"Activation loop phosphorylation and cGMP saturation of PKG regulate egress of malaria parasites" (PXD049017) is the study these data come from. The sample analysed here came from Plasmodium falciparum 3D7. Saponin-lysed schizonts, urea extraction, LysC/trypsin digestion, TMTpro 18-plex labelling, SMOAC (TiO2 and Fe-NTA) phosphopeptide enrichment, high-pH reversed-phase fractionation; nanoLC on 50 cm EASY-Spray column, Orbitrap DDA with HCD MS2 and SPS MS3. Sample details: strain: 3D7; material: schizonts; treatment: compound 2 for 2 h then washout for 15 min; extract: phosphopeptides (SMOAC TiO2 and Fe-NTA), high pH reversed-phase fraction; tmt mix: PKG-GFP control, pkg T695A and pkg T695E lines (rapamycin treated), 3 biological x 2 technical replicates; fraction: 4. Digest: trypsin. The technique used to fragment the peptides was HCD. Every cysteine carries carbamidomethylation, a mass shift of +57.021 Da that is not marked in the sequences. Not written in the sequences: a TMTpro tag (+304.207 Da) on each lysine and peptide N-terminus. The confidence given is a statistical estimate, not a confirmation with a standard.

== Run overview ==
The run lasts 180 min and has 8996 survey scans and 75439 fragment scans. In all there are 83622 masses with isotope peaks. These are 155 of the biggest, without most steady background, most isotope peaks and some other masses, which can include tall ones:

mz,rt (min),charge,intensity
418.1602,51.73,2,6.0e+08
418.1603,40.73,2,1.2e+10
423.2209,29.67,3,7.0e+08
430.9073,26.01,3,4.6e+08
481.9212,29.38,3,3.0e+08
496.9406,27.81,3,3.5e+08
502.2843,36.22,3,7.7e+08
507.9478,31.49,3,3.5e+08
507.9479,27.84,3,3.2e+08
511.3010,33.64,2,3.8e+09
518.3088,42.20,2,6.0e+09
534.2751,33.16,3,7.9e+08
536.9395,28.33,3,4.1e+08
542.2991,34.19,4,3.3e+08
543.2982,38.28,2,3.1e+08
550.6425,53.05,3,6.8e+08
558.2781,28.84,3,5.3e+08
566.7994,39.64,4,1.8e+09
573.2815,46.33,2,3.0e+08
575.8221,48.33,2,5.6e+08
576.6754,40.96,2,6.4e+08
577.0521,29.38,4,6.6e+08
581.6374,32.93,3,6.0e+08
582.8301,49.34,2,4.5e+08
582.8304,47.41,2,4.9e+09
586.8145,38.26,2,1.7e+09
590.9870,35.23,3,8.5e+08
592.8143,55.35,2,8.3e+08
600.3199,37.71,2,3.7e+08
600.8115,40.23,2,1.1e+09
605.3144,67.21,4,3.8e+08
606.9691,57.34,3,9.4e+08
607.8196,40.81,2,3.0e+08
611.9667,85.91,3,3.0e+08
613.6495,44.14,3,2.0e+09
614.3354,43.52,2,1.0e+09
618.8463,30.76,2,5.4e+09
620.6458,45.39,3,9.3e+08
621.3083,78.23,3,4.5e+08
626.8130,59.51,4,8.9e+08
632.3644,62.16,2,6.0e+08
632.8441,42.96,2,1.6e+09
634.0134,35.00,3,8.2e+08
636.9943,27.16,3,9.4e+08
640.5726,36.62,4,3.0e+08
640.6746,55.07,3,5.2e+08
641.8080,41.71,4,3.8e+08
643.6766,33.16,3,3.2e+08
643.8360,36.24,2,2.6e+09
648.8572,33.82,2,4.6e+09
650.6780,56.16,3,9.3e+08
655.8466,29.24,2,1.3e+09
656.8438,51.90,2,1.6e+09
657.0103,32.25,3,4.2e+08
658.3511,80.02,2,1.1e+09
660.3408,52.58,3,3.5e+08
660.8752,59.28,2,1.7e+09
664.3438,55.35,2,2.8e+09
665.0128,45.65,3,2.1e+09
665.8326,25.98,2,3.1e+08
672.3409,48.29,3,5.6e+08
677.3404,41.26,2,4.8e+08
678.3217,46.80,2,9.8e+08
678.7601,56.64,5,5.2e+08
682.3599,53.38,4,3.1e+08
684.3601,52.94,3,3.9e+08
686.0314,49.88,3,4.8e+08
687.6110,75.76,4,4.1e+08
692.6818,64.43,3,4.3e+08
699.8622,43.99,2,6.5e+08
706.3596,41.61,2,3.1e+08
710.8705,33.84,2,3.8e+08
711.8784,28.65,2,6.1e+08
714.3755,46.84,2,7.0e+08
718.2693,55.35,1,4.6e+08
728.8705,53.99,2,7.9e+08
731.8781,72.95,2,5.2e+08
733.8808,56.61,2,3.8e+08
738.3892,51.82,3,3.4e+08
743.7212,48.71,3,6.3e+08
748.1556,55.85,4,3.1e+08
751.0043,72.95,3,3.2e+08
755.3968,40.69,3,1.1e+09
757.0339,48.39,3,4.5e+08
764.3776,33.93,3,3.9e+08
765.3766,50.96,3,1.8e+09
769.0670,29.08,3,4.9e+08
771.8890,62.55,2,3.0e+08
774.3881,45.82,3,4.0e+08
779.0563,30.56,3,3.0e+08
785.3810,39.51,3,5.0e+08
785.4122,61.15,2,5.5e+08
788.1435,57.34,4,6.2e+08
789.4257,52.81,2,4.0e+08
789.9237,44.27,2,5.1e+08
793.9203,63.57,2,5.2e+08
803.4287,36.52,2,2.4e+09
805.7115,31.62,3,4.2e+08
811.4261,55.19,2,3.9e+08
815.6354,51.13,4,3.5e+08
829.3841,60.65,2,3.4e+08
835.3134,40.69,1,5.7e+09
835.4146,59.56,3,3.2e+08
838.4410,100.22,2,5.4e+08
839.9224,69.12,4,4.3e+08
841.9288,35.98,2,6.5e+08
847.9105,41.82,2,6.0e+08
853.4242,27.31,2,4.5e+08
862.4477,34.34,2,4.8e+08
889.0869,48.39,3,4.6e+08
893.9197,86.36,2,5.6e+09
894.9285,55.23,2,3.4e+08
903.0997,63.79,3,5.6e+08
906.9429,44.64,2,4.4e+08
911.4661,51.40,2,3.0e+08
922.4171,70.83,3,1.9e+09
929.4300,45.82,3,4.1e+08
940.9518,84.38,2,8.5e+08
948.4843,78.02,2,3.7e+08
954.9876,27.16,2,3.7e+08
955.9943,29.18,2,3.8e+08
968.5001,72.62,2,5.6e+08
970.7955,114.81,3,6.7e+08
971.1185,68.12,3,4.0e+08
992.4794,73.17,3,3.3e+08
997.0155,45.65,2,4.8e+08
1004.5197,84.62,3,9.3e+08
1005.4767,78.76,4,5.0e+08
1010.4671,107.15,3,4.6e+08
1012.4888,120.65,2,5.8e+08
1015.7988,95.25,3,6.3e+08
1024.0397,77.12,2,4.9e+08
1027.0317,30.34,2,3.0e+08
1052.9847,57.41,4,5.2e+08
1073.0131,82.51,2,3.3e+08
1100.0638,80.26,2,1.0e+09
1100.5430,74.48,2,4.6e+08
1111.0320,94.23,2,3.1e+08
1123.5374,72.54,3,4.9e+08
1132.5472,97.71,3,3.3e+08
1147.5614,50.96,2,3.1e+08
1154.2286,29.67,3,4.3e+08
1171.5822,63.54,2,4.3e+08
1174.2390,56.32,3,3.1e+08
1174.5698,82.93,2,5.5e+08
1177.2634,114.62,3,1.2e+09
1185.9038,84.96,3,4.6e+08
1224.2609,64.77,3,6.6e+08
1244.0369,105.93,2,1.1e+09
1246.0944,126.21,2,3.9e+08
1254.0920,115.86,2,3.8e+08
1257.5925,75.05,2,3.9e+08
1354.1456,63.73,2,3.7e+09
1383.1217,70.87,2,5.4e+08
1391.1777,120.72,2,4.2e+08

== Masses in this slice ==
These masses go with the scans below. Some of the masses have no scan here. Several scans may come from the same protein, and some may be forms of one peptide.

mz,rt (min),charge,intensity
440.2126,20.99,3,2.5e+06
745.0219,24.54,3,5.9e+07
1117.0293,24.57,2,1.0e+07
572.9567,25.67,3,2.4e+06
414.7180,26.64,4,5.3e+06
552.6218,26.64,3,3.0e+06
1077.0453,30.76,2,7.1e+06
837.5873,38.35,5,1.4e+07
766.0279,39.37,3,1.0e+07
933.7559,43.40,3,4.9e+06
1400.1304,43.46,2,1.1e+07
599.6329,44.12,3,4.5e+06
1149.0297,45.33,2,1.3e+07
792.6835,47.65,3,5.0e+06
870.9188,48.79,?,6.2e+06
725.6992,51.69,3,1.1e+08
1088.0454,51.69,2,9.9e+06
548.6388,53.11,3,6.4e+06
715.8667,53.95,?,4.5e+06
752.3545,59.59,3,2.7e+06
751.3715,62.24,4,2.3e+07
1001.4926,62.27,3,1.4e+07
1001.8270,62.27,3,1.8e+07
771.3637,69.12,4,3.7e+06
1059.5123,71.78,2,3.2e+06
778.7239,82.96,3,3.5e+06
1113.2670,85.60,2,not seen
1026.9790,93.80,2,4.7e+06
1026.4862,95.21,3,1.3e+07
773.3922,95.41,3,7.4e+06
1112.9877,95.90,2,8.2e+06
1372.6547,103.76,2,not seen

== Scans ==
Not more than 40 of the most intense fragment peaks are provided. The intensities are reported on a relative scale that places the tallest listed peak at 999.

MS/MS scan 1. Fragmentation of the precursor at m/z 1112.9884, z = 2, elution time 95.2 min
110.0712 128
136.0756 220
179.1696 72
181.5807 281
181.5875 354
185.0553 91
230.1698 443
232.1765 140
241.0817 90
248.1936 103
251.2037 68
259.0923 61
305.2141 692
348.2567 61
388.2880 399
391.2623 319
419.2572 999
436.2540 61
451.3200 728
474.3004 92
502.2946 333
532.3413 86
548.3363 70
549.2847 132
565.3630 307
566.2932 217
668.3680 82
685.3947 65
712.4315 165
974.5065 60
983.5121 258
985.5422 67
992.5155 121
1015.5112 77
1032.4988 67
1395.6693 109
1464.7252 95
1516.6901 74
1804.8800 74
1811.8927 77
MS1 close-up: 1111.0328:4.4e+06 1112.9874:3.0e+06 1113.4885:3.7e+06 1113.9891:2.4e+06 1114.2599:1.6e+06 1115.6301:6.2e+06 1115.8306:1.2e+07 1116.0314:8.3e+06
What each peak is: 451.3200 (y1 +K) | 565.3630 (y2 +N) | 712.4315 (y3 +F) | 985.5422 (y5 +CL) | 419.2572 (b1 +N) | 566.2932 (b2 +M[Oxidation]) | 548.3363 (y2-NH3) | 502.2946 (b2-CH4SO) | 391.2623 (a1) | 305.2141 (tag ion)
Assignment: NM[Oxidation]PS[Phospho]NES[Phospho]CLFNK (prob. 99%)

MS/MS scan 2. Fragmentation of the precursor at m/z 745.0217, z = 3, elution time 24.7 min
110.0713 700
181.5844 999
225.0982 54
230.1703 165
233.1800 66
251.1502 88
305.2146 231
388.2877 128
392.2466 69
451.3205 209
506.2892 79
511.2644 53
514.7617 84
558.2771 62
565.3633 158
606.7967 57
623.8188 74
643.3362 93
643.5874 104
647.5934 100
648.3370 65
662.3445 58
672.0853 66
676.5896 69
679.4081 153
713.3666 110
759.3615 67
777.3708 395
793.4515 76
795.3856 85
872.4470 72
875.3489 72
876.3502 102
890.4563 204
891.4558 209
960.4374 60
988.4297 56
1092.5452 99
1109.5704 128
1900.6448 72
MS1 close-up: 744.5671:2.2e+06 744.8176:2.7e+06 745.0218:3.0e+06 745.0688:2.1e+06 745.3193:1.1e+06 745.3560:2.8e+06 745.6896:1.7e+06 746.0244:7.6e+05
What each peak is: 451.3205 (y1 +K) | 565.3633 (y2 +N) | 679.4081 (y3 +N) | 793.4515 (y4 +N) | 511.2644 (y6++ +NN) | 392.2466 (b1 +S) | 506.2892 (b2 +N) | 875.3489 (b5 +SS[Phospho]D) | 988.4297 (b6 +I) | 662.3445 (b4-H3PO4) | 777.3708 (b5-H3PO4) | 890.4563 (b6-H3PO4) | 960.4374 (a6) | 110.0713 (immonium H) | 305.2146 (tag ion) | 891.4558 (b6-H3PO4 M+1)
Assignment: SNSS[Phospho]DIHSNNNNNK (prob. 55%); else SNS[Phospho]SDIHSNNNNNK (prob. 45%)

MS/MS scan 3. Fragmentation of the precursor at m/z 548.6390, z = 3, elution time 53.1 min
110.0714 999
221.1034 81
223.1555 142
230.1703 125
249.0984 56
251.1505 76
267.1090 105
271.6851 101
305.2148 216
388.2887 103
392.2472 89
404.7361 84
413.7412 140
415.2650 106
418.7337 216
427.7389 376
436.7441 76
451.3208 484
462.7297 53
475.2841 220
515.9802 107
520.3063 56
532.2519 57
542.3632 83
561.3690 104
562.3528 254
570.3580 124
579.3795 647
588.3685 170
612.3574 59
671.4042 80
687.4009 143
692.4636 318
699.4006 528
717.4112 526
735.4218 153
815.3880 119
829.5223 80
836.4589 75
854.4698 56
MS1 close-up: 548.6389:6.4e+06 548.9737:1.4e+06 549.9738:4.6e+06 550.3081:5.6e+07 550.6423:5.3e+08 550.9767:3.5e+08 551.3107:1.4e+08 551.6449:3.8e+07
What each peak is: 451.3208 (y1 +K) | 579.3795 (y2 +Q) | 692.4636 (y3 +I) | 829.5223 (y4 +H) | 415.2650 (y4++) | 392.2472 (b1 +S) | 815.3880 (b4 +T[Phospho]LE) | 561.3690 (y2-H2O) | 562.3528 (y2-NH3) | 475.2841 (b2-H3PO4) | 588.3685 (b3-H3PO4) | 717.4112 (b4-H3PO4) | 854.4698 (b5-H3PO4) | 427.7389 (b5-H3PO4++) | 515.9802 (precursor-H3PO4+++) | 223.1555 (int HI-CO) | 249.0984 (int EH-H2O) | 251.1505 (int HI) | 267.1090 (int EH) | 110.0714 (immonium H) | 305.2148 (tag ion)
Assignment: ST[Phospho]LEHIQK (prob. 90%); else S[Phospho]TLEHIQK (prob. 5%)

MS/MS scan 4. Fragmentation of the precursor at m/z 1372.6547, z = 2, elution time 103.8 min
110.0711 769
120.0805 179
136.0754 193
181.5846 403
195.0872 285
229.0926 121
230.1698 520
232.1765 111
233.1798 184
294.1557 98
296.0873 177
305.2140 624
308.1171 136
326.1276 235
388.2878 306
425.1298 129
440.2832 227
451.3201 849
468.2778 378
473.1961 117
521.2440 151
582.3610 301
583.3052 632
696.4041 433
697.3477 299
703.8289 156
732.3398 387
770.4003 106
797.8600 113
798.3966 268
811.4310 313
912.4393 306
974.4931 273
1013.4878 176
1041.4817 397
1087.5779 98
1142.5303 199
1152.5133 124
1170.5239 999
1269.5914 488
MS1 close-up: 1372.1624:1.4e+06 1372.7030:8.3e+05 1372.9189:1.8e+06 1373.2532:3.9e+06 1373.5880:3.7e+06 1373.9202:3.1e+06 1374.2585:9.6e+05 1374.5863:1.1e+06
What each peak is: nothing assigned
Assignment: no reliable match

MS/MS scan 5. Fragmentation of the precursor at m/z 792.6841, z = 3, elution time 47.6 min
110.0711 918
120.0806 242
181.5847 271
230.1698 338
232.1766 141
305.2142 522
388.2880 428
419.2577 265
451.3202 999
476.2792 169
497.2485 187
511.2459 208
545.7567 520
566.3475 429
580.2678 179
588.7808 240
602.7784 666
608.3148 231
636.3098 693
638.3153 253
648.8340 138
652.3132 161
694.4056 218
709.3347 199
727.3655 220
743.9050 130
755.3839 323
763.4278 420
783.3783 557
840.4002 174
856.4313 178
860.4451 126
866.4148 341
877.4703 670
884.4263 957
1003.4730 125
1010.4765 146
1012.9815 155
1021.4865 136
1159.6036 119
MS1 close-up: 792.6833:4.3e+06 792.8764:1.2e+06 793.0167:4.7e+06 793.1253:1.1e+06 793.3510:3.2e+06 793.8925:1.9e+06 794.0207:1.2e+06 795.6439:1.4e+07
What each peak is: 451.3202 (y1 +K) | 566.3475 (y2 +D) | 694.4056 (y3 +Q) | 419.2577 (b1 +N) | 476.2792 (b2 +G) | 636.3098 (b3 +C) | 783.3783 (b4 +F) | 884.4263 (b5 +T) | 1021.4865 (b6 +H) | 511.2459 (b6++) | 763.4278 (y4-H3PO4) | 877.4703 (y5-H3PO4) | 866.4148 (b5-H2O) | 1003.4730 (b6-H2O) | 545.7567 (b7-H3PO4++) | 602.7784 (b8-H3PO4++) | 652.3132 (b9-H3PO4++) | 709.3347 (b10-H3PO4++) | 608.3148 (a3) | 755.3839 (a4) | 856.4313 (a5) | 110.0711 (immonium H) | 120.0806 (immonium F) | 305.2142 (tag ion)
Assignment: NGCFTHS[Phospho]NVNS[Phospho]QDK (prob. 99%)

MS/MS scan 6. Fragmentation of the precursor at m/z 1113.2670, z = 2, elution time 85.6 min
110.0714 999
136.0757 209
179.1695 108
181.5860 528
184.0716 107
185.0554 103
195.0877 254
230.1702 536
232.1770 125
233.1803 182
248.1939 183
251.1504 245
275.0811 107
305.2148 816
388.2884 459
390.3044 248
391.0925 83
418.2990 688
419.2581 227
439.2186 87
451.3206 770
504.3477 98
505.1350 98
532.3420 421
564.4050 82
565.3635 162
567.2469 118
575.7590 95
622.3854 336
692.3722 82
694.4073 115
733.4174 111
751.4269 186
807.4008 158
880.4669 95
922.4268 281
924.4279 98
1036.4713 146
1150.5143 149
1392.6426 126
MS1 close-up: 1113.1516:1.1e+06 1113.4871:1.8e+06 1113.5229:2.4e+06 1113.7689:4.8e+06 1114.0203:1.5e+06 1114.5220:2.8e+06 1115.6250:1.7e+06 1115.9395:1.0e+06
What each peak is: nothing assigned
Assignment: unassigned

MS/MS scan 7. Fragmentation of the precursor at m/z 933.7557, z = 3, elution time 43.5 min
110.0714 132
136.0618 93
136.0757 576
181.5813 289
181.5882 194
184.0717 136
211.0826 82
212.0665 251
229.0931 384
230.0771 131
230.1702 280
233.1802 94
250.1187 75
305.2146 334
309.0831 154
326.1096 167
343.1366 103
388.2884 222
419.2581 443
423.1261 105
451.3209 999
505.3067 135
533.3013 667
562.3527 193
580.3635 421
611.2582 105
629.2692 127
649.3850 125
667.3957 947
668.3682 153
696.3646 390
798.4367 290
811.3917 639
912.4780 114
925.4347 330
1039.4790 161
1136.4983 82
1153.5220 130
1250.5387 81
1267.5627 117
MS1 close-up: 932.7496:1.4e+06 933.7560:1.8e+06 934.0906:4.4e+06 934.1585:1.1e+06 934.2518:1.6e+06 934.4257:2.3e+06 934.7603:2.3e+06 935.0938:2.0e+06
What each peak is: 451.3209 (y1 +K) | 580.3635 (y2 +E) | 667.3957 (y3 +S) | 798.4367 (y4 +M) | 912.4780 (y5 +N) | 419.2581 (b1 +N) | 533.3013 (b2 +N) | 696.3646 (b3 +Y) | 811.3917 (b4 +D) | 925.4347 (b5 +N) | 1039.4790 (b6 +N) | 1153.5220 (b7 +N) | 1267.5627 (b8 +N) | 562.3527 (y2-H2O) | 649.3850 (y3-H2O) | 1136.4983 (b7-NH3) | 1250.5387 (b8-NH3) | 505.3067 (a2) | 668.3682 (a3) | 229.0931 (int NN) | 230.0771 (int DN) | 343.1366 (int NNN) | 136.0757 (immonium Y) | 305.2146 (tag ion)
Assignment: NNYDNNNNYDNNNNMSEK (prob. 99%)

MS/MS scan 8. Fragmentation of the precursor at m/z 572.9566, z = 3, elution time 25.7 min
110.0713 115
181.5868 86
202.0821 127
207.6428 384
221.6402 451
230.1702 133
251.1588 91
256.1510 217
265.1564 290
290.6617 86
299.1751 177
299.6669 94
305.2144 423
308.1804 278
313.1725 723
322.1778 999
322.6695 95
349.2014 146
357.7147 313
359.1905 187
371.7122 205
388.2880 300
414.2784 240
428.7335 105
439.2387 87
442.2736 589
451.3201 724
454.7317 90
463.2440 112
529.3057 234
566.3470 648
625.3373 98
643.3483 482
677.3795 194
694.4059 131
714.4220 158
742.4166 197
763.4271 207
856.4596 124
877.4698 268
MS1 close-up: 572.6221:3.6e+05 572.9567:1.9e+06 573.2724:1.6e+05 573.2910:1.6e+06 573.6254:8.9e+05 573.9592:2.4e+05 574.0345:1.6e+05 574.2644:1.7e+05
Against scan 5, this peptide measures about 659.18 Da lighter. Shared peaks include scan 5's y1, y2 and y3.
What each peak is: 451.3201 (y1 +K) | 566.3470 (y2 +D) | 694.4059 (y3 +Q) | 442.2736 (b1 +H) | 221.6402 (b1++) | 529.3057 (b2 +S) | 265.1564 (b2++) | 643.3483 (b3 +N) | 322.1778 (b3++) | 742.4166 (b4 +V) | 371.7122 (b4++) | 856.4596 (b5 +N) | 428.7335 (b5++) | 677.3795 (y3-NH3) | 763.4271 (y4-H3PO4) | 877.4698 (y5-H3PO4) | 439.2387 (y5-H3PO4++) | 256.1510 (b2-H2O++) | 625.3373 (b3-H2O) | 313.1725 (b3-H2O++) | 463.2440 (b6-H3PO4++) | 414.2784 (a1) | 714.4220 (a4) | 202.0821 (int SN) | 110.0713 (immonium H) | 305.2144 (tag ion)
Assignment: HSNVNS[Phospho]QDK (prob. 99%)

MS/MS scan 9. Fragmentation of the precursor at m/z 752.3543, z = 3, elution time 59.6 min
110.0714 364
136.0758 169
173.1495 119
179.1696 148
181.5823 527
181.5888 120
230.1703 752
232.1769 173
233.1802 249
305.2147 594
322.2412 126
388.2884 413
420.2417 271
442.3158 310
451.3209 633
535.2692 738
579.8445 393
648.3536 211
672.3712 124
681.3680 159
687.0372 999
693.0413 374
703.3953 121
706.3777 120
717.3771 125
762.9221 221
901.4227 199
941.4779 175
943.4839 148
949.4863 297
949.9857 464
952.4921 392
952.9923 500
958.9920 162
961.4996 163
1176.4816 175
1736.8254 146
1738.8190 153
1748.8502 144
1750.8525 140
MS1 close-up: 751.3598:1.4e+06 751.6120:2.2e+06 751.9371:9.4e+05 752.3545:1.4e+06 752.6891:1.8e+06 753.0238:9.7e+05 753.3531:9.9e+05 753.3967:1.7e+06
What each peak is: 451.3209 (y1 +K) | 442.3158 (y2++ +K) | 579.8445 (y4++ +CD) | 420.2417 (b1 +D) | 535.2692 (b2 +D) | 648.3536 (b3 +L) | 717.3771 (b4-H3PO4) | 305.2147 (tag ion)
Assignment: DDLS[Phospho]S[Phospho]DCDKK (prob. 99%)

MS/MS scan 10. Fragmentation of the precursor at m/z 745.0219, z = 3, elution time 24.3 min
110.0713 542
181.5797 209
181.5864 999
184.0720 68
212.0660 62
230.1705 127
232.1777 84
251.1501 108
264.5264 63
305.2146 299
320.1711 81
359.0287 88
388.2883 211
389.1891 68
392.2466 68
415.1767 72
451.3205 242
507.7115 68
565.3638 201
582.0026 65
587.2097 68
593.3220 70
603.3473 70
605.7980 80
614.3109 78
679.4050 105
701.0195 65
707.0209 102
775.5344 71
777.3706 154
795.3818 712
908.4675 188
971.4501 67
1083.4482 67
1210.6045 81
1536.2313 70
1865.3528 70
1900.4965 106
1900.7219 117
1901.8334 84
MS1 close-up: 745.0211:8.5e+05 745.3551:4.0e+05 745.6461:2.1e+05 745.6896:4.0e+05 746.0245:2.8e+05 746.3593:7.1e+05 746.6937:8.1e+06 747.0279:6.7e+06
What each peak is: 451.3205 (y1 +K) | 565.3638 (y2 +N) | 679.4050 (y3 +N) | 392.2466 (b1 +S) | 593.3220 (b3 +NS) | 795.3818 (b5 +SD) | 908.4675 (b6 +I) | 614.3109 (y8-H3PO4++) | 110.0713 (immonium H) | 305.2146 (tag ion)
Assignment: SNSSDIHS[Phospho]NNNNNK (prob. 99%)

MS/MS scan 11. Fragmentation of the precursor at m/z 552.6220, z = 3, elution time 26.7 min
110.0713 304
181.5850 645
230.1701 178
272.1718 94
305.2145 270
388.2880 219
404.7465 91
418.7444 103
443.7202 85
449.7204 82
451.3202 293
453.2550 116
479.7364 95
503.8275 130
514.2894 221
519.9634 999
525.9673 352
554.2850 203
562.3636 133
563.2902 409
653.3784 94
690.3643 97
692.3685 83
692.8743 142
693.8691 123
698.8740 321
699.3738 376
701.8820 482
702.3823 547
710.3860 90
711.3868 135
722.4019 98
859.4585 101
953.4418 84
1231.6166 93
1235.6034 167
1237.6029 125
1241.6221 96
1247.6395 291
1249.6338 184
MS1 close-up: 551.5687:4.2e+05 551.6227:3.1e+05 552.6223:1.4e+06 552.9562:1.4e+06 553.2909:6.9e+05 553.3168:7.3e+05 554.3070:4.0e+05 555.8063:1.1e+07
What each peak is: 451.3202 (y1 +K) | 653.3784 (y3 +SD) | 562.3636 (b2 +TR) | 418.7444 (b4++ +HH) | 722.4019 (y4-H3PO4) | 859.4585 (y5-H3PO4) | 453.2550 (b5-H3PO4++) | 554.2850 (b7-H3PO4++) | 519.9634 (precursor-H3PO4+++) | 110.0713 (immonium H) | 305.2145 (tag ion)
Assignment: TRHHS[Phospho]SDK (prob. 99%)

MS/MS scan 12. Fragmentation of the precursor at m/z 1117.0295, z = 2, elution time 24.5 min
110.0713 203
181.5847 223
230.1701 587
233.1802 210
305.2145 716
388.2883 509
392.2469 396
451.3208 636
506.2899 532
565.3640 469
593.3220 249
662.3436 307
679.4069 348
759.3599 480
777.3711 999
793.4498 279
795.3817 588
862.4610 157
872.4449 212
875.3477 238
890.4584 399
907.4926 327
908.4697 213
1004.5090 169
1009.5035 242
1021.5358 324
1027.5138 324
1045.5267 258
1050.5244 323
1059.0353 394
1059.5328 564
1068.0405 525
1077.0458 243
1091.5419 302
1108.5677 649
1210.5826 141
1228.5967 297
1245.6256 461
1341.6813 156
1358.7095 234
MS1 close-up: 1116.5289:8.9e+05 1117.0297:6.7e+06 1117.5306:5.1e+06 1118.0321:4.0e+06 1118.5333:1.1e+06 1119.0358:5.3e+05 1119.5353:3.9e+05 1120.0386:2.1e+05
The same neutral mass as scan 10, at another charge and at about the same time. A modification may sit on another residue here, which would move the fragments between the two sites. Recurring here: scan 10's b1, b3, y1, y2 and y3.
What each peak is: 451.3208 (y1 +K) | 565.3640 (y2 +N) | 679.4069 (y3 +N) | 793.4498 (y4 +N) | 907.4926 (y5 +N) | 1021.5358 (y6 +N) | 1108.5677 (y7 +S) | 1245.6256 (y8 +H) | 1358.7095 (y9 +I) | 392.2469 (b1 +S) | 506.2899 (b2 +N) | 593.3220 (b3 +S) | 875.3477 (b5 +S[Phospho]D) | 1004.5090 (y6-NH3) | 1091.5419 (y7-NH3) | 1341.6813 (y9-NH3) | 662.3436 (b4-H3PO4) | 777.3711 (b5-H3PO4) | 890.4584 (b6-H3PO4) | 1027.5138 (b7-H3PO4) | 1228.5967 (b9-H3PO4) | 1068.0405 (precursor-H3PO4++) | 110.0713 (immonium H) | 305.2145 (tag ion)
Assignment: SNSS[Phospho]DIHSNNNNNK (prob. 95%)

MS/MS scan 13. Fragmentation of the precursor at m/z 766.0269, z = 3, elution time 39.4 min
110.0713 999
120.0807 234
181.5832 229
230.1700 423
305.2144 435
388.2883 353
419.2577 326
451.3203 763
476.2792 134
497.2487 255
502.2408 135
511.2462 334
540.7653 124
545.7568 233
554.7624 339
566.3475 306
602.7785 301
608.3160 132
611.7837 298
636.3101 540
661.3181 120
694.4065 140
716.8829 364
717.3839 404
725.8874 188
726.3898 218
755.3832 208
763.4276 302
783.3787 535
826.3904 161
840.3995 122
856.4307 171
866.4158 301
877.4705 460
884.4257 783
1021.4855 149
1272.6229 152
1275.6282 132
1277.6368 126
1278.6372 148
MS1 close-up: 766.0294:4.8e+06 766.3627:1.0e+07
Against scan 5, this peptide measures about 79.97 Da lighter. Recurring here: scan 5's b3, b4, b5, b6, b6++, y1, y2 and y3.
What each peak is: 451.3203 (y1 +K) | 566.3475 (y2 +D) | 694.4065 (y3 +Q) | 419.2577 (b1 +N) | 476.2792 (b2 +G) | 636.3101 (b3 +C) | 783.3787 (b4 +F) | 884.4257 (b5 +T) | 1021.4855 (b6 +H) | 511.2462 (b6++) | 554.7624 (b7++ +S) | 611.7837 (b8++ +N) | 661.3181 (b9++ +V) | 763.4276 (y4-H3PO4) | 877.4705 (y5-H3PO4) | 866.4158 (b5-H2O) | 502.2408 (b6-H2O++) | 545.7568 (b7-H2O++) | 602.7785 (b8-H2O++) | 608.3160 (a3) | 755.3832 (a4) | 856.4307 (a5) | 110.0713 (immonium H) | 120.0807 (immonium F) | 305.2144 (tag ion)
Assignment: NGCFTHSNVNS[Phospho]QDK (prob. 99%)

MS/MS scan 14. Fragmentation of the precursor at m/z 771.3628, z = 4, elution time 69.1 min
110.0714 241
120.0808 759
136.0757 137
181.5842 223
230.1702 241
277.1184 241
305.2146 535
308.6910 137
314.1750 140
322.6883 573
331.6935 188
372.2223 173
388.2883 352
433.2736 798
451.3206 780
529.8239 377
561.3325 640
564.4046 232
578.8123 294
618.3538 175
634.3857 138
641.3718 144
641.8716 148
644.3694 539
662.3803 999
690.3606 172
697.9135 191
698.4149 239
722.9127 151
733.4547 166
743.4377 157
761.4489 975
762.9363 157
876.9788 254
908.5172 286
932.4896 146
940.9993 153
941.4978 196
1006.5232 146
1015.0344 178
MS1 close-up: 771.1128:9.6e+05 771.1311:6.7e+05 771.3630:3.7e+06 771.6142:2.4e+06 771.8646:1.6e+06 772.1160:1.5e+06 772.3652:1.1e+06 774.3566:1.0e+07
What each peak is: 451.3206 (y1 +K) | 578.8123 (y6++) | 433.2736 (b1 +Q) | 561.3325 (b2 +Q) | 662.3803 (b3 +T) | 761.4489 (b4 +V) | 908.5172 (b5 +F) | 529.8239 (y6-H3PO4++) | 644.3694 (b3-H2O) | 743.4377 (b4-H2O) | 634.3857 (a3) | 733.4547 (a4) | 277.1184 (int FE) | 120.0808 (immonium F) | 305.2146 (tag ion)
Assignment: QQTVFENNEIS[Phospho]AT[Phospho]PRS[Phospho]ERK (prob. 80%); else other (prob. 20%)

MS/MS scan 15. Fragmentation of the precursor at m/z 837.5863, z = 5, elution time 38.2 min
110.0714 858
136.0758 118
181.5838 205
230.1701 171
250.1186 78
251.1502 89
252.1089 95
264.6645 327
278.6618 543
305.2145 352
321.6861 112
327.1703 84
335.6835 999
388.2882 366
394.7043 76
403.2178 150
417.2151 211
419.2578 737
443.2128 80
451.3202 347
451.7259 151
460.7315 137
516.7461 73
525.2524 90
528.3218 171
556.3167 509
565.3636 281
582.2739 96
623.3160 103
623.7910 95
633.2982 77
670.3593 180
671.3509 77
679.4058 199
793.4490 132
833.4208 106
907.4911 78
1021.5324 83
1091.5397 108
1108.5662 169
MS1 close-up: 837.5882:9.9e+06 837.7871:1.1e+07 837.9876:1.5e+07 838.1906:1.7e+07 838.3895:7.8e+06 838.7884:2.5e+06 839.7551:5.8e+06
What each peak is: 451.3202 (y1 +K) | 565.3636 (y2 +N) | 679.4058 (y3 +N) | 793.4490 (y4 +N) | 907.4911 (y5 +N) | 1021.5324 (y6 +N) | 1108.5662 (y7 +S) | 623.3160 (y8++ +H) | 419.2578 (b1 +N) | 556.3167 (b2 +H) | 278.6618 (b2++) | 670.3593 (b3 +N) | 335.6835 (b3++) | 833.4208 (b4 +Y) | 417.2151 (b4++) | 460.7315 (b5++ +S) | 525.2524 (b6++ +E) | 582.2739 (b7++ +N) | 1091.5397 (y7-NH3) | 671.3509 (y9-NH3++) | 327.1703 (b3-NH3++) | 451.7259 (b5-H2O++) | 623.7910 (b8-H3PO4++) | 528.3218 (a2) | 251.1502 (int IH) | 252.1089 (int HN) | 110.0714 (immonium H) | 136.0758 (immonium Y) | 305.2145 (tag ion)
Assignment: NHNYSENT[Phospho]LNDHKSNSS[Phospho]DIHSNNNNNK (prob. 25%); else NHNYSENT[Phospho]LNDHKS[Phospho]NSSDIHSNNNNNK (prob. 25%); else NHNYSENT[Phospho]LNDHKSNS[Phospho]SDIHSNNNNNK (prob. 25%); else NHNYSENTLNDHKS[Phospho]NSS[Phospho]DIHSNNNNNK (prob. 5%); else other (prob. 20%)

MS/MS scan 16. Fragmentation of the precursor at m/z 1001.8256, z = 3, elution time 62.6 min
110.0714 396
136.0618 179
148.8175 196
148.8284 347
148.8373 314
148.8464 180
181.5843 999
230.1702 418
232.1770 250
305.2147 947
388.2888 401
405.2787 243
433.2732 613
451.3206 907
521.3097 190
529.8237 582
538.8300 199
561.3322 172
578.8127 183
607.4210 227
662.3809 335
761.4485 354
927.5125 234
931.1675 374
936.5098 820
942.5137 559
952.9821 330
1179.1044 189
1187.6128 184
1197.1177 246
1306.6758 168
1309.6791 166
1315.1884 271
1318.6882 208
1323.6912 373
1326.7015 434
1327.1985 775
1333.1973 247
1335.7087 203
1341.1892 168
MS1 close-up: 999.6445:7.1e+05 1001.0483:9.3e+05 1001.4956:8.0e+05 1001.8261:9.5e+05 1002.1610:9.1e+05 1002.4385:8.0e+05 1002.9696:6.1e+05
What each peak is: 451.3206 (y1 +K) | 607.4210 (y2 +R) | 578.8127 (y6++) | 433.2732 (b1 +Q) | 561.3322 (b2 +Q) | 662.3809 (b3 +T) | 761.4485 (b4 +V) | 529.8237 (y6-H3PO4++) | 405.2787 (a1) | 305.2147 (tag ion)
Assignment: QQTVFENNEISAT[Phospho]PRS[Phospho]ERK at M+1 (prob. 80%); else QQTVFENNEIS[Phospho]ATPRS[Phospho]ERK at M+1 (prob. 10%); else other (prob. 10%)

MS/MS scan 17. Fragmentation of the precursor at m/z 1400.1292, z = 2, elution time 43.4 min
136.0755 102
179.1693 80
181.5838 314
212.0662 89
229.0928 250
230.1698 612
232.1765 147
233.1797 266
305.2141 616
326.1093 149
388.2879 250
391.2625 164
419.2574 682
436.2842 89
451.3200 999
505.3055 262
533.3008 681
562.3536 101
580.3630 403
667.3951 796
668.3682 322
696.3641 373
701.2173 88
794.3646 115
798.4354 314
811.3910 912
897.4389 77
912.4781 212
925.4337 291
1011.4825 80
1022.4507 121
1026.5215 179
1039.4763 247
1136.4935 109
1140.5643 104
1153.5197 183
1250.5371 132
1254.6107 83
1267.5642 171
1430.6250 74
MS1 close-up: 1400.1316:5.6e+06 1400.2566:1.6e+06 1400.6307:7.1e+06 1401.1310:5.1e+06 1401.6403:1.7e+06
The same neutral mass as scan 7, at another charge and at about the same time. Shared peaks include that scan's b6, b7, b8, y1, y2, y3, y4 and y5.
What each peak is: 451.3200 (y1 +K) | 580.3630 (y2 +E) | 667.3951 (y3 +S) | 798.4354 (y4 +M) | 912.4781 (y5 +N) | 1026.5215 (y6 +N) | 1140.5643 (y7 +N) | 1254.6107 (y8 +N) | 419.2574 (b1 +N) | 533.3008 (b2 +N) | 696.3641 (b3 +Y) | 811.3910 (b4 +D) | 925.4337 (b5 +N) | 1039.4763 (b6 +N) | 1153.5197 (b7 +N) | 1267.5642 (b8 +N) | 1430.6250 (b9 +Y) | 562.3536 (y2-H2O) | 794.3646 (b4-NH3) | 1022.4507 (b6-NH3) | 1136.4935 (b7-NH3) | 1250.5371 (b8-NH3) | 391.2625 (a1) | 505.3055 (a2) | 668.3682 (a3) | 897.4389 (a5) | 1011.4825 (a6) | 229.0928 (int NN) | 136.0755 (immonium Y) | 305.2141 (tag ion)
Assignment: NNYDNNNNYDNNNNMSEK (prob. 99%)

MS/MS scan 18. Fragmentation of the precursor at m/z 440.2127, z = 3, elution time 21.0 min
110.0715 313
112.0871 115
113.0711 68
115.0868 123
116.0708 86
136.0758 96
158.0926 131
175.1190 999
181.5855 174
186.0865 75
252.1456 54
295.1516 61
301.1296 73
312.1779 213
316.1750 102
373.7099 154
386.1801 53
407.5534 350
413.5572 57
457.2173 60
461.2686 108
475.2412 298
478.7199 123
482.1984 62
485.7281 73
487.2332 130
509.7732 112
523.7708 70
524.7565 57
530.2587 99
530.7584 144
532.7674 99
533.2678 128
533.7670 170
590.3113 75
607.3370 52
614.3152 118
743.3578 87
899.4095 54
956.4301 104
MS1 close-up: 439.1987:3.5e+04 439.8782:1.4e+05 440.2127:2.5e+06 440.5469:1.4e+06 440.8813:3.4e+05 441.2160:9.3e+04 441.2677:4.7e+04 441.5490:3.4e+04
What each peak is: 175.1190 (y1 +R) | 312.1779 (y2 +H) | 475.2412 (y3 +Y) | 316.1750 (y4++ +R) | 158.0926 (y1-NH3) | 295.1516 (y2-NH3) | 614.3152 (y4-NH3) | 743.3578 (y5-NH3) | 461.2686 (b2-H3PO4) | 590.3113 (b3-H3PO4) | 373.7099 (b4-H3PO4++) | 523.7708 (b6-H3PO4++) | 407.5534 (precursor-H3PO4+++) | 301.1296 (int YH) | 110.0715 (immonium H) | 112.0871 (immonium R-NH3) | 136.0758 (immonium Y)
Assignment: S[Phospho]SERYHR (prob. 50%); else SS[Phospho]ERYHR (prob. 45%)

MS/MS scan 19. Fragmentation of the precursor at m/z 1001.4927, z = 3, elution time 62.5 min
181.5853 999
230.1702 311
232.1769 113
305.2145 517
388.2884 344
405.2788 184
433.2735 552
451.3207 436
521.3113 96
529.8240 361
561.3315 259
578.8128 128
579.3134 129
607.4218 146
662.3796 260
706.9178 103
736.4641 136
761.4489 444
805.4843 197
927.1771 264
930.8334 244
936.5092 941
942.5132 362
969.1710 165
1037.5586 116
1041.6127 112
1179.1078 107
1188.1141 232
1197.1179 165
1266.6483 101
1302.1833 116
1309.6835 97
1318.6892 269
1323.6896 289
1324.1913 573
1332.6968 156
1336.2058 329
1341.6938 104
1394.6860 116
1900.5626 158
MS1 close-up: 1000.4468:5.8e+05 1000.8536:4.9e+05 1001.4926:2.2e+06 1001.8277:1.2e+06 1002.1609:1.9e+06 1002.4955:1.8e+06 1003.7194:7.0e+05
What each peak is: 451.3207 (y1 +K) | 607.4218 (y2 +R) | 736.4641 (y3 +E) | 578.8128 (y6++ +PRS[Phospho]) | 433.2735 (b1 +Q) | 561.3315 (b2 +Q) | 662.3796 (b3 +T) | 761.4489 (b4 +V) | 1037.5586 (b6 +FE) | 1394.6860 (b9 +NNE) | 805.4843 (y4-H3PO4) | 529.8240 (y6-H3PO4++) | 405.2788 (a1) | 305.2145 (tag ion) | 579.3134 (y6++ M+1)
Assignment: QQTVFENNEISAT[Phospho]PRS[Phospho]ERK (prob. 85%); else QQTVFENNEIS[Phospho]ATPRS[Phospho]ERK (prob. 10%)

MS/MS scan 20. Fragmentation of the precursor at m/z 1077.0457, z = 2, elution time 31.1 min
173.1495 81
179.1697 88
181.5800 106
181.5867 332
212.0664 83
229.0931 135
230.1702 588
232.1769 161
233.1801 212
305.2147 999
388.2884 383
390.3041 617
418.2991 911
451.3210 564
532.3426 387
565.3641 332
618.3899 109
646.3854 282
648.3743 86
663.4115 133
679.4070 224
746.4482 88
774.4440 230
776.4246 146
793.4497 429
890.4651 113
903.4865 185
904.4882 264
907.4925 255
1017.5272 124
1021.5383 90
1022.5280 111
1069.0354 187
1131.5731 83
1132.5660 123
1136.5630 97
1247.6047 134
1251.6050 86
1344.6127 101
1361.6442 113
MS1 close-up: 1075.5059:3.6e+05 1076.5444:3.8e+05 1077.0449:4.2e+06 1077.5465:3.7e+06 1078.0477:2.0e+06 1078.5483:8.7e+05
What each peak is: 451.3210 (y1 +K) | 565.3641 (y2 +N) | 679.4070 (y3 +N) | 793.4497 (y4 +N) | 907.4925 (y5 +N) | 1021.5383 (y6 +N) | 418.2991 (b1 +I) | 532.3426 (b2 +N) | 646.3854 (b3 +N) | 774.4440 (b4 +Q) | 903.4865 (b5 +E) | 1017.5272 (b6 +N) | 1131.5731 (b7 +N) | 776.4246 (y4-NH3) | 890.4651 (y5-NH3) | 1361.6442 (y9-NH3) | 390.3041 (a1) | 618.3899 (a3) | 746.4482 (a4) | 229.0931 (int NN) | 305.2147 (tag ion) | 904.4882 (b5 M+1)
Assignment: INNQENNNNNNNK at M+1 (prob. 90%)

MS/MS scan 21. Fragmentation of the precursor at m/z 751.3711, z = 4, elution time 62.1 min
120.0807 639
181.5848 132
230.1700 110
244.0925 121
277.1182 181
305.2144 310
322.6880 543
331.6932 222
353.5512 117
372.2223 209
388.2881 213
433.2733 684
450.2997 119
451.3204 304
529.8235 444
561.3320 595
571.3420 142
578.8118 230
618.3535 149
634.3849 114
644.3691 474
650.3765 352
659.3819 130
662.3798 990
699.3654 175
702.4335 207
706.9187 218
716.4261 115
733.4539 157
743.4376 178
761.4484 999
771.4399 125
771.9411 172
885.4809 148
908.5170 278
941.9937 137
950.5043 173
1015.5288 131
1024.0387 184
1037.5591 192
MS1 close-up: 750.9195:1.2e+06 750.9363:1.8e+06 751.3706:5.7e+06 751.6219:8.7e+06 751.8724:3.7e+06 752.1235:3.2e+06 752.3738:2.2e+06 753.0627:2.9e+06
Same neutral mass as scan 19, at another charge and at about the same time. Shared peaks include scan 19's b1, b2, b3, b4, b6, y1 and y6++.
What each peak is: 451.3204 (y1 +K) | 578.8118 (y6++) | 433.2733 (b1 +Q) | 561.3320 (b2 +Q) | 662.3798 (b3 +T) | 761.4484 (b4 +V) | 908.5170 (b5 +F) | 1037.5591 (b6 +E) | 529.8235 (y6-H3PO4++) | 699.3654 (y9-H3PO4++) | 644.3691 (b3-H2O) | 743.4376 (b4-H2O) | 634.3849 (a3) | 733.4539 (a4) | 244.0925 (int EN) | 277.1182 (int FE) | 120.0807 (immonium F) | 305.2144 (tag ion)
Assignment: QQTVFENNEISAT[Phospho]PRS[Phospho]ERK (prob. 85%); else QQTVFENNEIS[Phospho]ATPRS[Phospho]ERK (prob. 10%)

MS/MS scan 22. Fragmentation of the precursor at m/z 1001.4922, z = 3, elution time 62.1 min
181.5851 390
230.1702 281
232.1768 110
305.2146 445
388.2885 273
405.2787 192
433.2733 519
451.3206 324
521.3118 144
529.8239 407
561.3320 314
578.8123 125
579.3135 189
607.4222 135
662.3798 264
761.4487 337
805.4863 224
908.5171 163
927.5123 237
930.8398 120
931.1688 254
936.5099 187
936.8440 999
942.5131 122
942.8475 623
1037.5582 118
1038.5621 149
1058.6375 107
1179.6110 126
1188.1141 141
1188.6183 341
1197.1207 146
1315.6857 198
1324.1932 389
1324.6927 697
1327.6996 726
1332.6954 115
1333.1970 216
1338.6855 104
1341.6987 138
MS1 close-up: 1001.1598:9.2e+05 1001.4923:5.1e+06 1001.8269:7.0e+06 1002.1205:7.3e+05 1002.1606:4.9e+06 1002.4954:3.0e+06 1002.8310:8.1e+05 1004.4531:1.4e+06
Same neutral mass as scan 21, at another charge and at about the same time. The peaks in common include that scan's b1, b2, b3, b4, b5, b6, y1 and y6++.
What each peak is: 451.3206 (y1 +K) | 607.4222 (y2 +R) | 578.8123 (y6++) | 433.2733 (b1 +Q) | 561.3320 (b2 +Q) | 662.3798 (b3 +T) | 761.4487 (b4 +V) | 908.5171 (b5 +F) | 1037.5582 (b6 +E) | 805.4863 (y4-H3PO4) | 1058.6375 (y6-H3PO4) | 529.8239 (y6-H3PO4++) | 405.2787 (a1) | 305.2146 (tag ion) | 1038.5621 (b6 M+1)
Assignment: QQTVFENNEISAT[Phospho]PRS[Phospho]ERK (prob. 90%); else QQTVFENNEIS[Phospho]ATPRS[Phospho]ERK (prob. 10%)

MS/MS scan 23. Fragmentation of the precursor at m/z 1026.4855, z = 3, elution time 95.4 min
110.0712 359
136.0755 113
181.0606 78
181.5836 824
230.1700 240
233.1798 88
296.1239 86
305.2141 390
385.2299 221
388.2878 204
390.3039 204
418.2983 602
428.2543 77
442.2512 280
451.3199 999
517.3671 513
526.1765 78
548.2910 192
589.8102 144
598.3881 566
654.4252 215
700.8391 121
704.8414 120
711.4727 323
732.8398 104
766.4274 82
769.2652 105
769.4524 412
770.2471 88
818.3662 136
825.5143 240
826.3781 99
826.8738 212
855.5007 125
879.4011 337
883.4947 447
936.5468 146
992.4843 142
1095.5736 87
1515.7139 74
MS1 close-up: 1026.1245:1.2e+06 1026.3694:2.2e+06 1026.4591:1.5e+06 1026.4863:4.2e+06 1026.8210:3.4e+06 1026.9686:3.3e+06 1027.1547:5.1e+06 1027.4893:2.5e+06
What each peak is: nothing assigned
Assignment: no peptide assigned

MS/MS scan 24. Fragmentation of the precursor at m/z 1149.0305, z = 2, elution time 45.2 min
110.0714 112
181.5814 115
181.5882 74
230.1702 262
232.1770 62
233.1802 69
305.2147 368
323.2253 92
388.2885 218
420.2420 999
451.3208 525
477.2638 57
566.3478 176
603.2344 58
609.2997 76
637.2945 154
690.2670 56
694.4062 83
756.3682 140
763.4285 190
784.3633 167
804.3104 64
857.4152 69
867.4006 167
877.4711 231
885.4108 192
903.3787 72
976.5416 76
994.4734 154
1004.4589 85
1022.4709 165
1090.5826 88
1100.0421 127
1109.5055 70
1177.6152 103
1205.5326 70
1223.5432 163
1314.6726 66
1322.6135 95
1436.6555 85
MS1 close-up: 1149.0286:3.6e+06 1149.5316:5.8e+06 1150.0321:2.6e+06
Compared with scan 13, this peptide measures about 0.99 Da heavier. Recurring here: that scan's y1, y2 and y3. Shifted by that mass: scan 13's b1 to 420.2420, b2 to 477.2638, b3 to 637.2945, b4 to 784.3633.
What each peak is: 451.3208 (y1 +K) | 566.3478 (y2 +D) | 694.4062 (y3 +Q) | 420.2420 (b1 +N[Deamidated]) | 477.2638 (b2 +G) | 637.2945 (b3 +C) | 784.3633 (b4 +F) | 763.4285 (y4-H2O) | 877.4711 (y5-H2O) | 976.5416 (y6-H2O) | 1090.5826 (y7-H2O) | 1177.6152 (y8-H2O) | 1314.6726 (y9-H2O) | 867.4006 (b5-H3PO4) | 1004.4589 (b6-H3PO4) | 1205.5326 (b8-H3PO4) | 609.2997 (a3) | 756.3682 (a4) | 1100.0421 (precursor-H3PO4++) | 110.0714 (immonium H) | 305.2147 (tag ion)
Assignment: N[Deamidated]GCFT[Phospho]HSNVNSQDK (prob. 60%); else other (prob. 40%)

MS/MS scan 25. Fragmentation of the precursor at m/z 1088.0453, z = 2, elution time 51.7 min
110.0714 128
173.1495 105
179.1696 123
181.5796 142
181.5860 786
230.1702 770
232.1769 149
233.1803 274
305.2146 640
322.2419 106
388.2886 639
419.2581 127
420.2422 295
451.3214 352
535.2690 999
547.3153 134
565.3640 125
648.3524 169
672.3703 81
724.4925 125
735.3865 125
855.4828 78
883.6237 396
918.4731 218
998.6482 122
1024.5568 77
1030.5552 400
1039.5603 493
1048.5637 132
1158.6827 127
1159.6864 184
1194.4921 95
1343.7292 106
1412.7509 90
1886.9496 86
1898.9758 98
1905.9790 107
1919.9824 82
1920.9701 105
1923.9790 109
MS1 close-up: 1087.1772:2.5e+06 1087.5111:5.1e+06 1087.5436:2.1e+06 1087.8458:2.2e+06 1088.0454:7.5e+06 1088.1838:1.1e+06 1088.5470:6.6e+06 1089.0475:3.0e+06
Compared with scan 9, this peptide measures about 79.97 Da lighter. Recurring here: that scan's b1, b2, b3 and y1.
What each peak is: 451.3214 (y1 +K) | 883.6237 (y2 +K) | 998.6482 (y3 +D) | 1158.6827 (y4 +C) | 420.2422 (b1 +D) | 535.2690 (b2 +D) | 648.3524 (b3 +L) | 735.3865 (b4 +S) | 1194.4921 (b8-H3PO4) | 305.2146 (tag ion)
Assignment: DDLSS[Phospho]DCDKK (prob. 95%)

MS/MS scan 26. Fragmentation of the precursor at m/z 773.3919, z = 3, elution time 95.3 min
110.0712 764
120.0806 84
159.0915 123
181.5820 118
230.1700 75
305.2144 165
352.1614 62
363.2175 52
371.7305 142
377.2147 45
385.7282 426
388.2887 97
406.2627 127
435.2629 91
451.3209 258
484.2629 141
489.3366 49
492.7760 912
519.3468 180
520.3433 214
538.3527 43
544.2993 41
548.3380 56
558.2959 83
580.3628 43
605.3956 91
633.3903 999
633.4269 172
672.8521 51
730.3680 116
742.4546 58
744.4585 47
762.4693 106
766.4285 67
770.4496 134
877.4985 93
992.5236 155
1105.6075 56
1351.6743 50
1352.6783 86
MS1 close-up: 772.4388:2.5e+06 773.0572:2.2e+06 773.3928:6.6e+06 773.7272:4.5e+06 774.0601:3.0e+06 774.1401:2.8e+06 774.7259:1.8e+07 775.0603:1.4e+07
What each peak is: 451.3209 (y1 +K) | 406.2627 (b1 +T) | 519.3468 (b2 +L) | 633.3903 (b3 +N) | 770.4496 (b4 +H) | 385.7282 (b4++) | 435.2629 (b5++ +V) | 492.7760 (b6++ +D) | 558.2959 (b7++ +M) | 520.3433 (y2-H3PO4) | 633.4269 (y3-H3PO4) | 762.4693 (y4-H3PO4) | 877.4985 (y5-H3PO4) | 992.5236 (y6-H3PO4) | 1105.6075 (y7-H3PO4) | 1351.6743 (y9-H3PO4) | 377.2147 (b4-NH3++) | 484.2629 (b6-NH3++) | 605.3956 (a3) | 742.4546 (a4) | 352.1614 (int HVD) | 110.0712 (immonium H) | 305.2144 (tag ion)
Assignment: TLNHVDMLDDELS[Phospho]K (prob. 99%)

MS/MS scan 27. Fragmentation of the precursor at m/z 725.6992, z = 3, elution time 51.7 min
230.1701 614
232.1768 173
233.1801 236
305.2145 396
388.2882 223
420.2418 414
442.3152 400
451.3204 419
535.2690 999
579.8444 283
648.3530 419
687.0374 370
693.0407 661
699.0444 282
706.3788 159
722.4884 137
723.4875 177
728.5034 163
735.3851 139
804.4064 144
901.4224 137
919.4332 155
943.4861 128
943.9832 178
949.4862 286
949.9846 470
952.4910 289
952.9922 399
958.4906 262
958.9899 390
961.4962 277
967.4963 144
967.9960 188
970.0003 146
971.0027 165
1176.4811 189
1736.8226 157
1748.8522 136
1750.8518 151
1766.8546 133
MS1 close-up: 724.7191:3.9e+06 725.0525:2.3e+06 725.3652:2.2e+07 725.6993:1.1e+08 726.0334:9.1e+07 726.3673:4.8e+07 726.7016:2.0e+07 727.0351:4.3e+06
Same neutral mass as scan 25, in a different charge state and at about the same time. Shared peaks include that scan's b1, b2, b3, b4 and y1.
What each peak is: 451.3204 (y1 +K) | 442.3152 (y2++ +K) | 579.8444 (y4++ +CD) | 420.2418 (b1 +D) | 535.2690 (b2 +D) | 648.3530 (b3 +L) | 735.3851 (b4 +S) | 804.4064 (b5-H3PO4) | 919.4332 (b6-H3PO4) | 693.0407 (precursor-H3PO4+++) | 305.2145 (tag ion)
Assignment: DDLSS[Phospho]DCDKK (prob. 95%)

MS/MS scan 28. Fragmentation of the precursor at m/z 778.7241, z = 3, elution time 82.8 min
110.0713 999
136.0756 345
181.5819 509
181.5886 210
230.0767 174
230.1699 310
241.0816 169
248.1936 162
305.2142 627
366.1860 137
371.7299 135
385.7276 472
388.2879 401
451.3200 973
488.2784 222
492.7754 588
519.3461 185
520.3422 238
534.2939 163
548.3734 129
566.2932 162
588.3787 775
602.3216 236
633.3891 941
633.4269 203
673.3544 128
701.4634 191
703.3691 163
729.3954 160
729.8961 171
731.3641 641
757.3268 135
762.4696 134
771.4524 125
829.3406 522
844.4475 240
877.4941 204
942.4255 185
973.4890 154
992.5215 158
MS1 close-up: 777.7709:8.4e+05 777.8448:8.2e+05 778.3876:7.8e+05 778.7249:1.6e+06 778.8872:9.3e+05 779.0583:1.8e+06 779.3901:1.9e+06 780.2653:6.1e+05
Against scan 26, this peptide measures about 16.00 Da heavier. The peaks in common include that scan's b2, b3, b4++, b6++ and y1. Moved by the same mass, divided by the ion's charge: scan 26's b7++ to 566.2932.
What each peak is: 451.3200 (y1 +K) | 519.3461 (b2 +TL) | 633.3891 (b3 +N) | 385.7276 (b4++ +H) | 492.7754 (b6++ +VD) | 566.2932 (b7++ +M[Oxidation]) | 942.4255 (b13++) | 520.3422 (y2-H3PO4) | 633.4269 (y3-H3PO4) | 762.4696 (y4-H3PO4) | 877.4941 (y5-H3PO4) | 992.5215 (y6-H3PO4) | 110.0713 (immonium H) | 305.2142 (tag ion)
Assignment: TLNHVDM[Oxidation]LDDELS[Phospho]K (prob. 99%)

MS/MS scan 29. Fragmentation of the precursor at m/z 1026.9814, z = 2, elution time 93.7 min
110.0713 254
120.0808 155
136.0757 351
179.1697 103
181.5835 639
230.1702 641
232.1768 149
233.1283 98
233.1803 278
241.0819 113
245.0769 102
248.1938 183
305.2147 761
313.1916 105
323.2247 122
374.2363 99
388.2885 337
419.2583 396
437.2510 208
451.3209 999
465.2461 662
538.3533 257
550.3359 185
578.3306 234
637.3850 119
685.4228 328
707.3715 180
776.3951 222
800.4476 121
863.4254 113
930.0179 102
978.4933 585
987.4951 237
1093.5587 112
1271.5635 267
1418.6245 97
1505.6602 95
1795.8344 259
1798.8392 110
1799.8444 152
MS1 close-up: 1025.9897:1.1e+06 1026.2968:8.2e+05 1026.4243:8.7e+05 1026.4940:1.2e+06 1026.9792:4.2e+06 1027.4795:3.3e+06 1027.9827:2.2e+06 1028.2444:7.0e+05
What each peak is: 451.3209 (y1 +K) | 538.3533 (y2 +S) | 685.4228 (y3 +F) | 800.4476 (y4 +D) | 465.2461 (b1 +C) | 578.3306 (b2 +I) | 707.3715 (b3 +E) | 776.3951 (b4-H3PO4) | 863.4254 (b5-H3PO4) | 437.2510 (a1) | 550.3359 (a2) | 120.0808 (immonium F) | 136.0757 (immonium Y) | 305.2147 (tag ion)
Assignment: CIES[Phospho]SYEDFSK (prob. 80%); else CIESS[Phospho]YEDFSK (prob. 15%)

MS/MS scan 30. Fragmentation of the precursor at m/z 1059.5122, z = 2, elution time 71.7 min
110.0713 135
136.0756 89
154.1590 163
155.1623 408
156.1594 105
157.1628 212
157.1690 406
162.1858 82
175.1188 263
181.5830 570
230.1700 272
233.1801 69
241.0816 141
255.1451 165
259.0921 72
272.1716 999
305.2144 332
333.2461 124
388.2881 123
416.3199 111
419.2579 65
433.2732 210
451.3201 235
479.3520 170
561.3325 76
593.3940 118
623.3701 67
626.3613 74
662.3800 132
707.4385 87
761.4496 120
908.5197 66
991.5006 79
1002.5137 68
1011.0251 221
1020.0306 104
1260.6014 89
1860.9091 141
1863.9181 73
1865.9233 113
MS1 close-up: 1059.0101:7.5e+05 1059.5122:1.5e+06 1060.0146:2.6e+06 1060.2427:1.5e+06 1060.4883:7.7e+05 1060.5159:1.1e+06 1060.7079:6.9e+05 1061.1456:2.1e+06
Compared with scan 22, the neutral mass is about 884.44 Da lighter. Recurring here: that scan's b1, b2, b3, b4 and b5.
What each peak is: 175.1188 (y1 +R) | 272.1716 (y2 +P) | 433.2732 (b1 +Q) | 561.3325 (b2 +Q) | 662.3800 (b3 +T) | 761.4496 (b4 +V) | 908.5197 (b5 +F) | 255.1451 (y2-NH3) | 626.3613 (y6-H3PO4) | 305.2144 (tag ion)
Assignment: QQTVFENNEISAT[Phospho]PR (prob. 80%); else QQTVFENNEIS[Phospho]ATPR (prob. 20%)

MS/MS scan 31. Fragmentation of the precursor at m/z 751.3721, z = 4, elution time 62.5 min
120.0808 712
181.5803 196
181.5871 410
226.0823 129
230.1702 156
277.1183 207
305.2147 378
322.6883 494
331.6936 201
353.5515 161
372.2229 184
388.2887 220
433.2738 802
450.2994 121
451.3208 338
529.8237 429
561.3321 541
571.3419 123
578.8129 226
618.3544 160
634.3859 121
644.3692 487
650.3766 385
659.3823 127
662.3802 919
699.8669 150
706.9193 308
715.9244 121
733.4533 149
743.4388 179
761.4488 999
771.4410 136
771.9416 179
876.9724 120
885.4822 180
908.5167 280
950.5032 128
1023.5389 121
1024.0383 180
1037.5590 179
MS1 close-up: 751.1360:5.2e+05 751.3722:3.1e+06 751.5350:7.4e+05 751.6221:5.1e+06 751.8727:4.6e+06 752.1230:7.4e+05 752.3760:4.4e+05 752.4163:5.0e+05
Same neutral mass as scan 19, at another charge and at about the same time. The peaks in common include that scan's b1, b2, b3, b4, b6, y1 and y6++.
What each peak is: 451.3208 (y1 +K) | 578.8129 (y6++) | 433.2738 (b1 +Q) | 561.3321 (b2 +Q) | 662.3802 (b3 +T) | 761.4488 (b4 +V) | 908.5167 (b5 +F) | 1037.5590 (b6 +E) | 529.8237 (y6-H3PO4++) | 644.3692 (b3-H2O) | 743.4388 (b4-H2O) | 634.3859 (a3) | 733.4533 (a4) | 277.1183 (int FE) | 120.0808 (immonium F) | 305.2147 (tag ion)
Assignment: QQTVFENNEISAT[Phospho]PRS[Phospho]ERK (prob. 75%); else QQTVFENNEIS[Phospho]ATPRS[Phospho]ERK (prob. 10%)

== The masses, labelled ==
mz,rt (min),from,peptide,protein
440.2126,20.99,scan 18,S[Phospho]SERYHR (site uncertain),"U1 snRNP-associated protein, putative (Q8IKU9)"
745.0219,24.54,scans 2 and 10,SNSSDIHS[Phospho]NNNNNK,Oxidation resistance protein 1 (Q8I2V5)
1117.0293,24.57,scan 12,SNSS[Phospho]DIHSNNNNNK,Oxidation resistance protein 1 (Q8I2V5)
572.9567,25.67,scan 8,HSNVNS[Phospho]QDK,Oxidation resistance protein 1 (Q8I2V5)
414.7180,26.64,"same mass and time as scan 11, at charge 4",TRHHS[Phospho]SDK,"U1 snRNP-associated protein, putative (Q8IKU9)"
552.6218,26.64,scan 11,TRHHS[Phospho]SDK,"U1 snRNP-associated protein, putative (Q8IKU9)"
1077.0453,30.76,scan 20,INNQENNNNNNNK at M+1,Uncharacterized protein (C0H4L6)
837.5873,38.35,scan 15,NHNYSENT[Phospho]LNDHKSNSS[Phospho]DIHSNNNNNK (only a guess),"Oxidation resistance protein 1 (Q8I2V5), if the peptide is right"
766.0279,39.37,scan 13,NGCFTHSNVNS[Phospho]QDK,Oxidation resistance protein 1 (Q8I2V5)
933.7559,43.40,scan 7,NNYDNNNNYDNNNNMSEK,Oxidation resistance protein 1 (Q8I2V5)
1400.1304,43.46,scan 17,NNYDNNNNYDNNNNMSEK,Oxidation resistance protein 1 (Q8I2V5)
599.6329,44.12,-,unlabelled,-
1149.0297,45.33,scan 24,N[Deamidated]GCFT[Phospho]HSNVNSQDK (uncertain),"Oxidation resistance protein 1 (Q8I2V5), if the peptide is right"
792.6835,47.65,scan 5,NGCFTHS[Phospho]NVNS[Phospho]QDK,Oxidation resistance protein 1 (Q8I2V5)
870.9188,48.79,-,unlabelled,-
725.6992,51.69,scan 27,DDLSS[Phospho]DCDKK,Oxidation resistance protein 1 (Q8I2V5)
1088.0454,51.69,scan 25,DDLSS[Phospho]DCDKK,Oxidation resistance protein 1 (Q8I2V5)
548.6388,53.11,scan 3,ST[Phospho]LEHIQK (site uncertain),Oxidation resistance protein 1 (Q8I2V5)
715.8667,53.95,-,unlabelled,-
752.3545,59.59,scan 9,DDLS[Phospho]S[Phospho]DCDKK,Oxidation resistance protein 1 (Q8I2V5)
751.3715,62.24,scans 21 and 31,QQTVFENNEISAT[Phospho]PRS[Phospho]ERK (site uncertain),DNA helicase (Q8I5T4)
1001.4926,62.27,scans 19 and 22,QQTVFENNEISAT[Phospho]PRS[Phospho]ERK (site uncertain),DNA helicase (Q8I5T4)
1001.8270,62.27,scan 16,QQTVFENNEISAT[Phospho]PRS[Phospho]ERK at M+1 (site uncertain),DNA helicase (Q8I5T4)
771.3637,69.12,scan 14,QQTVFENNEIS[Phospho]AT[Phospho]PRS[Phospho]ERK (uncertain),"DNA helicase (Q8I5T4), if the peptide is right"
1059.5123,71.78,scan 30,QQTVFENNEISAT[Phospho]PR (site uncertain),DNA helicase (Q8I5T4)
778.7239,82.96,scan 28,TLNHVDM[Oxidation]LDDELS[Phospho]K,Oxidation resistance protein 1 (Q8I2V5)
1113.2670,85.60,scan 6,unlabelled,-
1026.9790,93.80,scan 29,CIES[Phospho]SYEDFSK (site uncertain),Oxidation resistance protein 1 (Q8I2V5)
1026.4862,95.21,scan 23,unlabelled,-
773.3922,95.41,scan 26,TLNHVDMLDDELS[Phospho]K,Oxidation resistance protein 1 (Q8I2V5)
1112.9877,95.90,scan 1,NM[Oxidation]PS[Phospho]NES[Phospho]CLFNK,Oxidation resistance protein 1 (Q8I2V5)
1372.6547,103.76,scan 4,unlabelled,-

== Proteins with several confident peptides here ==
- Scans 1, 2, 3, 5, 7, 8, 9, 10, 12, 13, 17, 25, 26, 27, 28 and 29: 9 peptides of Oxidation resistance protein 1 (PF3D7_0919800, Q8I2V5). These scans cover residues 396-405, 834-852, 861-874, 908-921 and 936-979 of its 1078 residues. Scans 15 and 24 may belong here too.
- Scans 11 and 18: 2 peptides of U1 snRNP-associated protein, putative (PF3D7_1452700, Q8IKU9). These scans cover residues 237-244 and 268-274 of its 336 residues.
- Scans 16, 19, 21, 22, 30 and 31: 2 peptides of DNA helicase (PF3D7_1211700, Q8I5T4). These scans cover residues 83-101 of its 758 residues. Scan 14 may belong here too.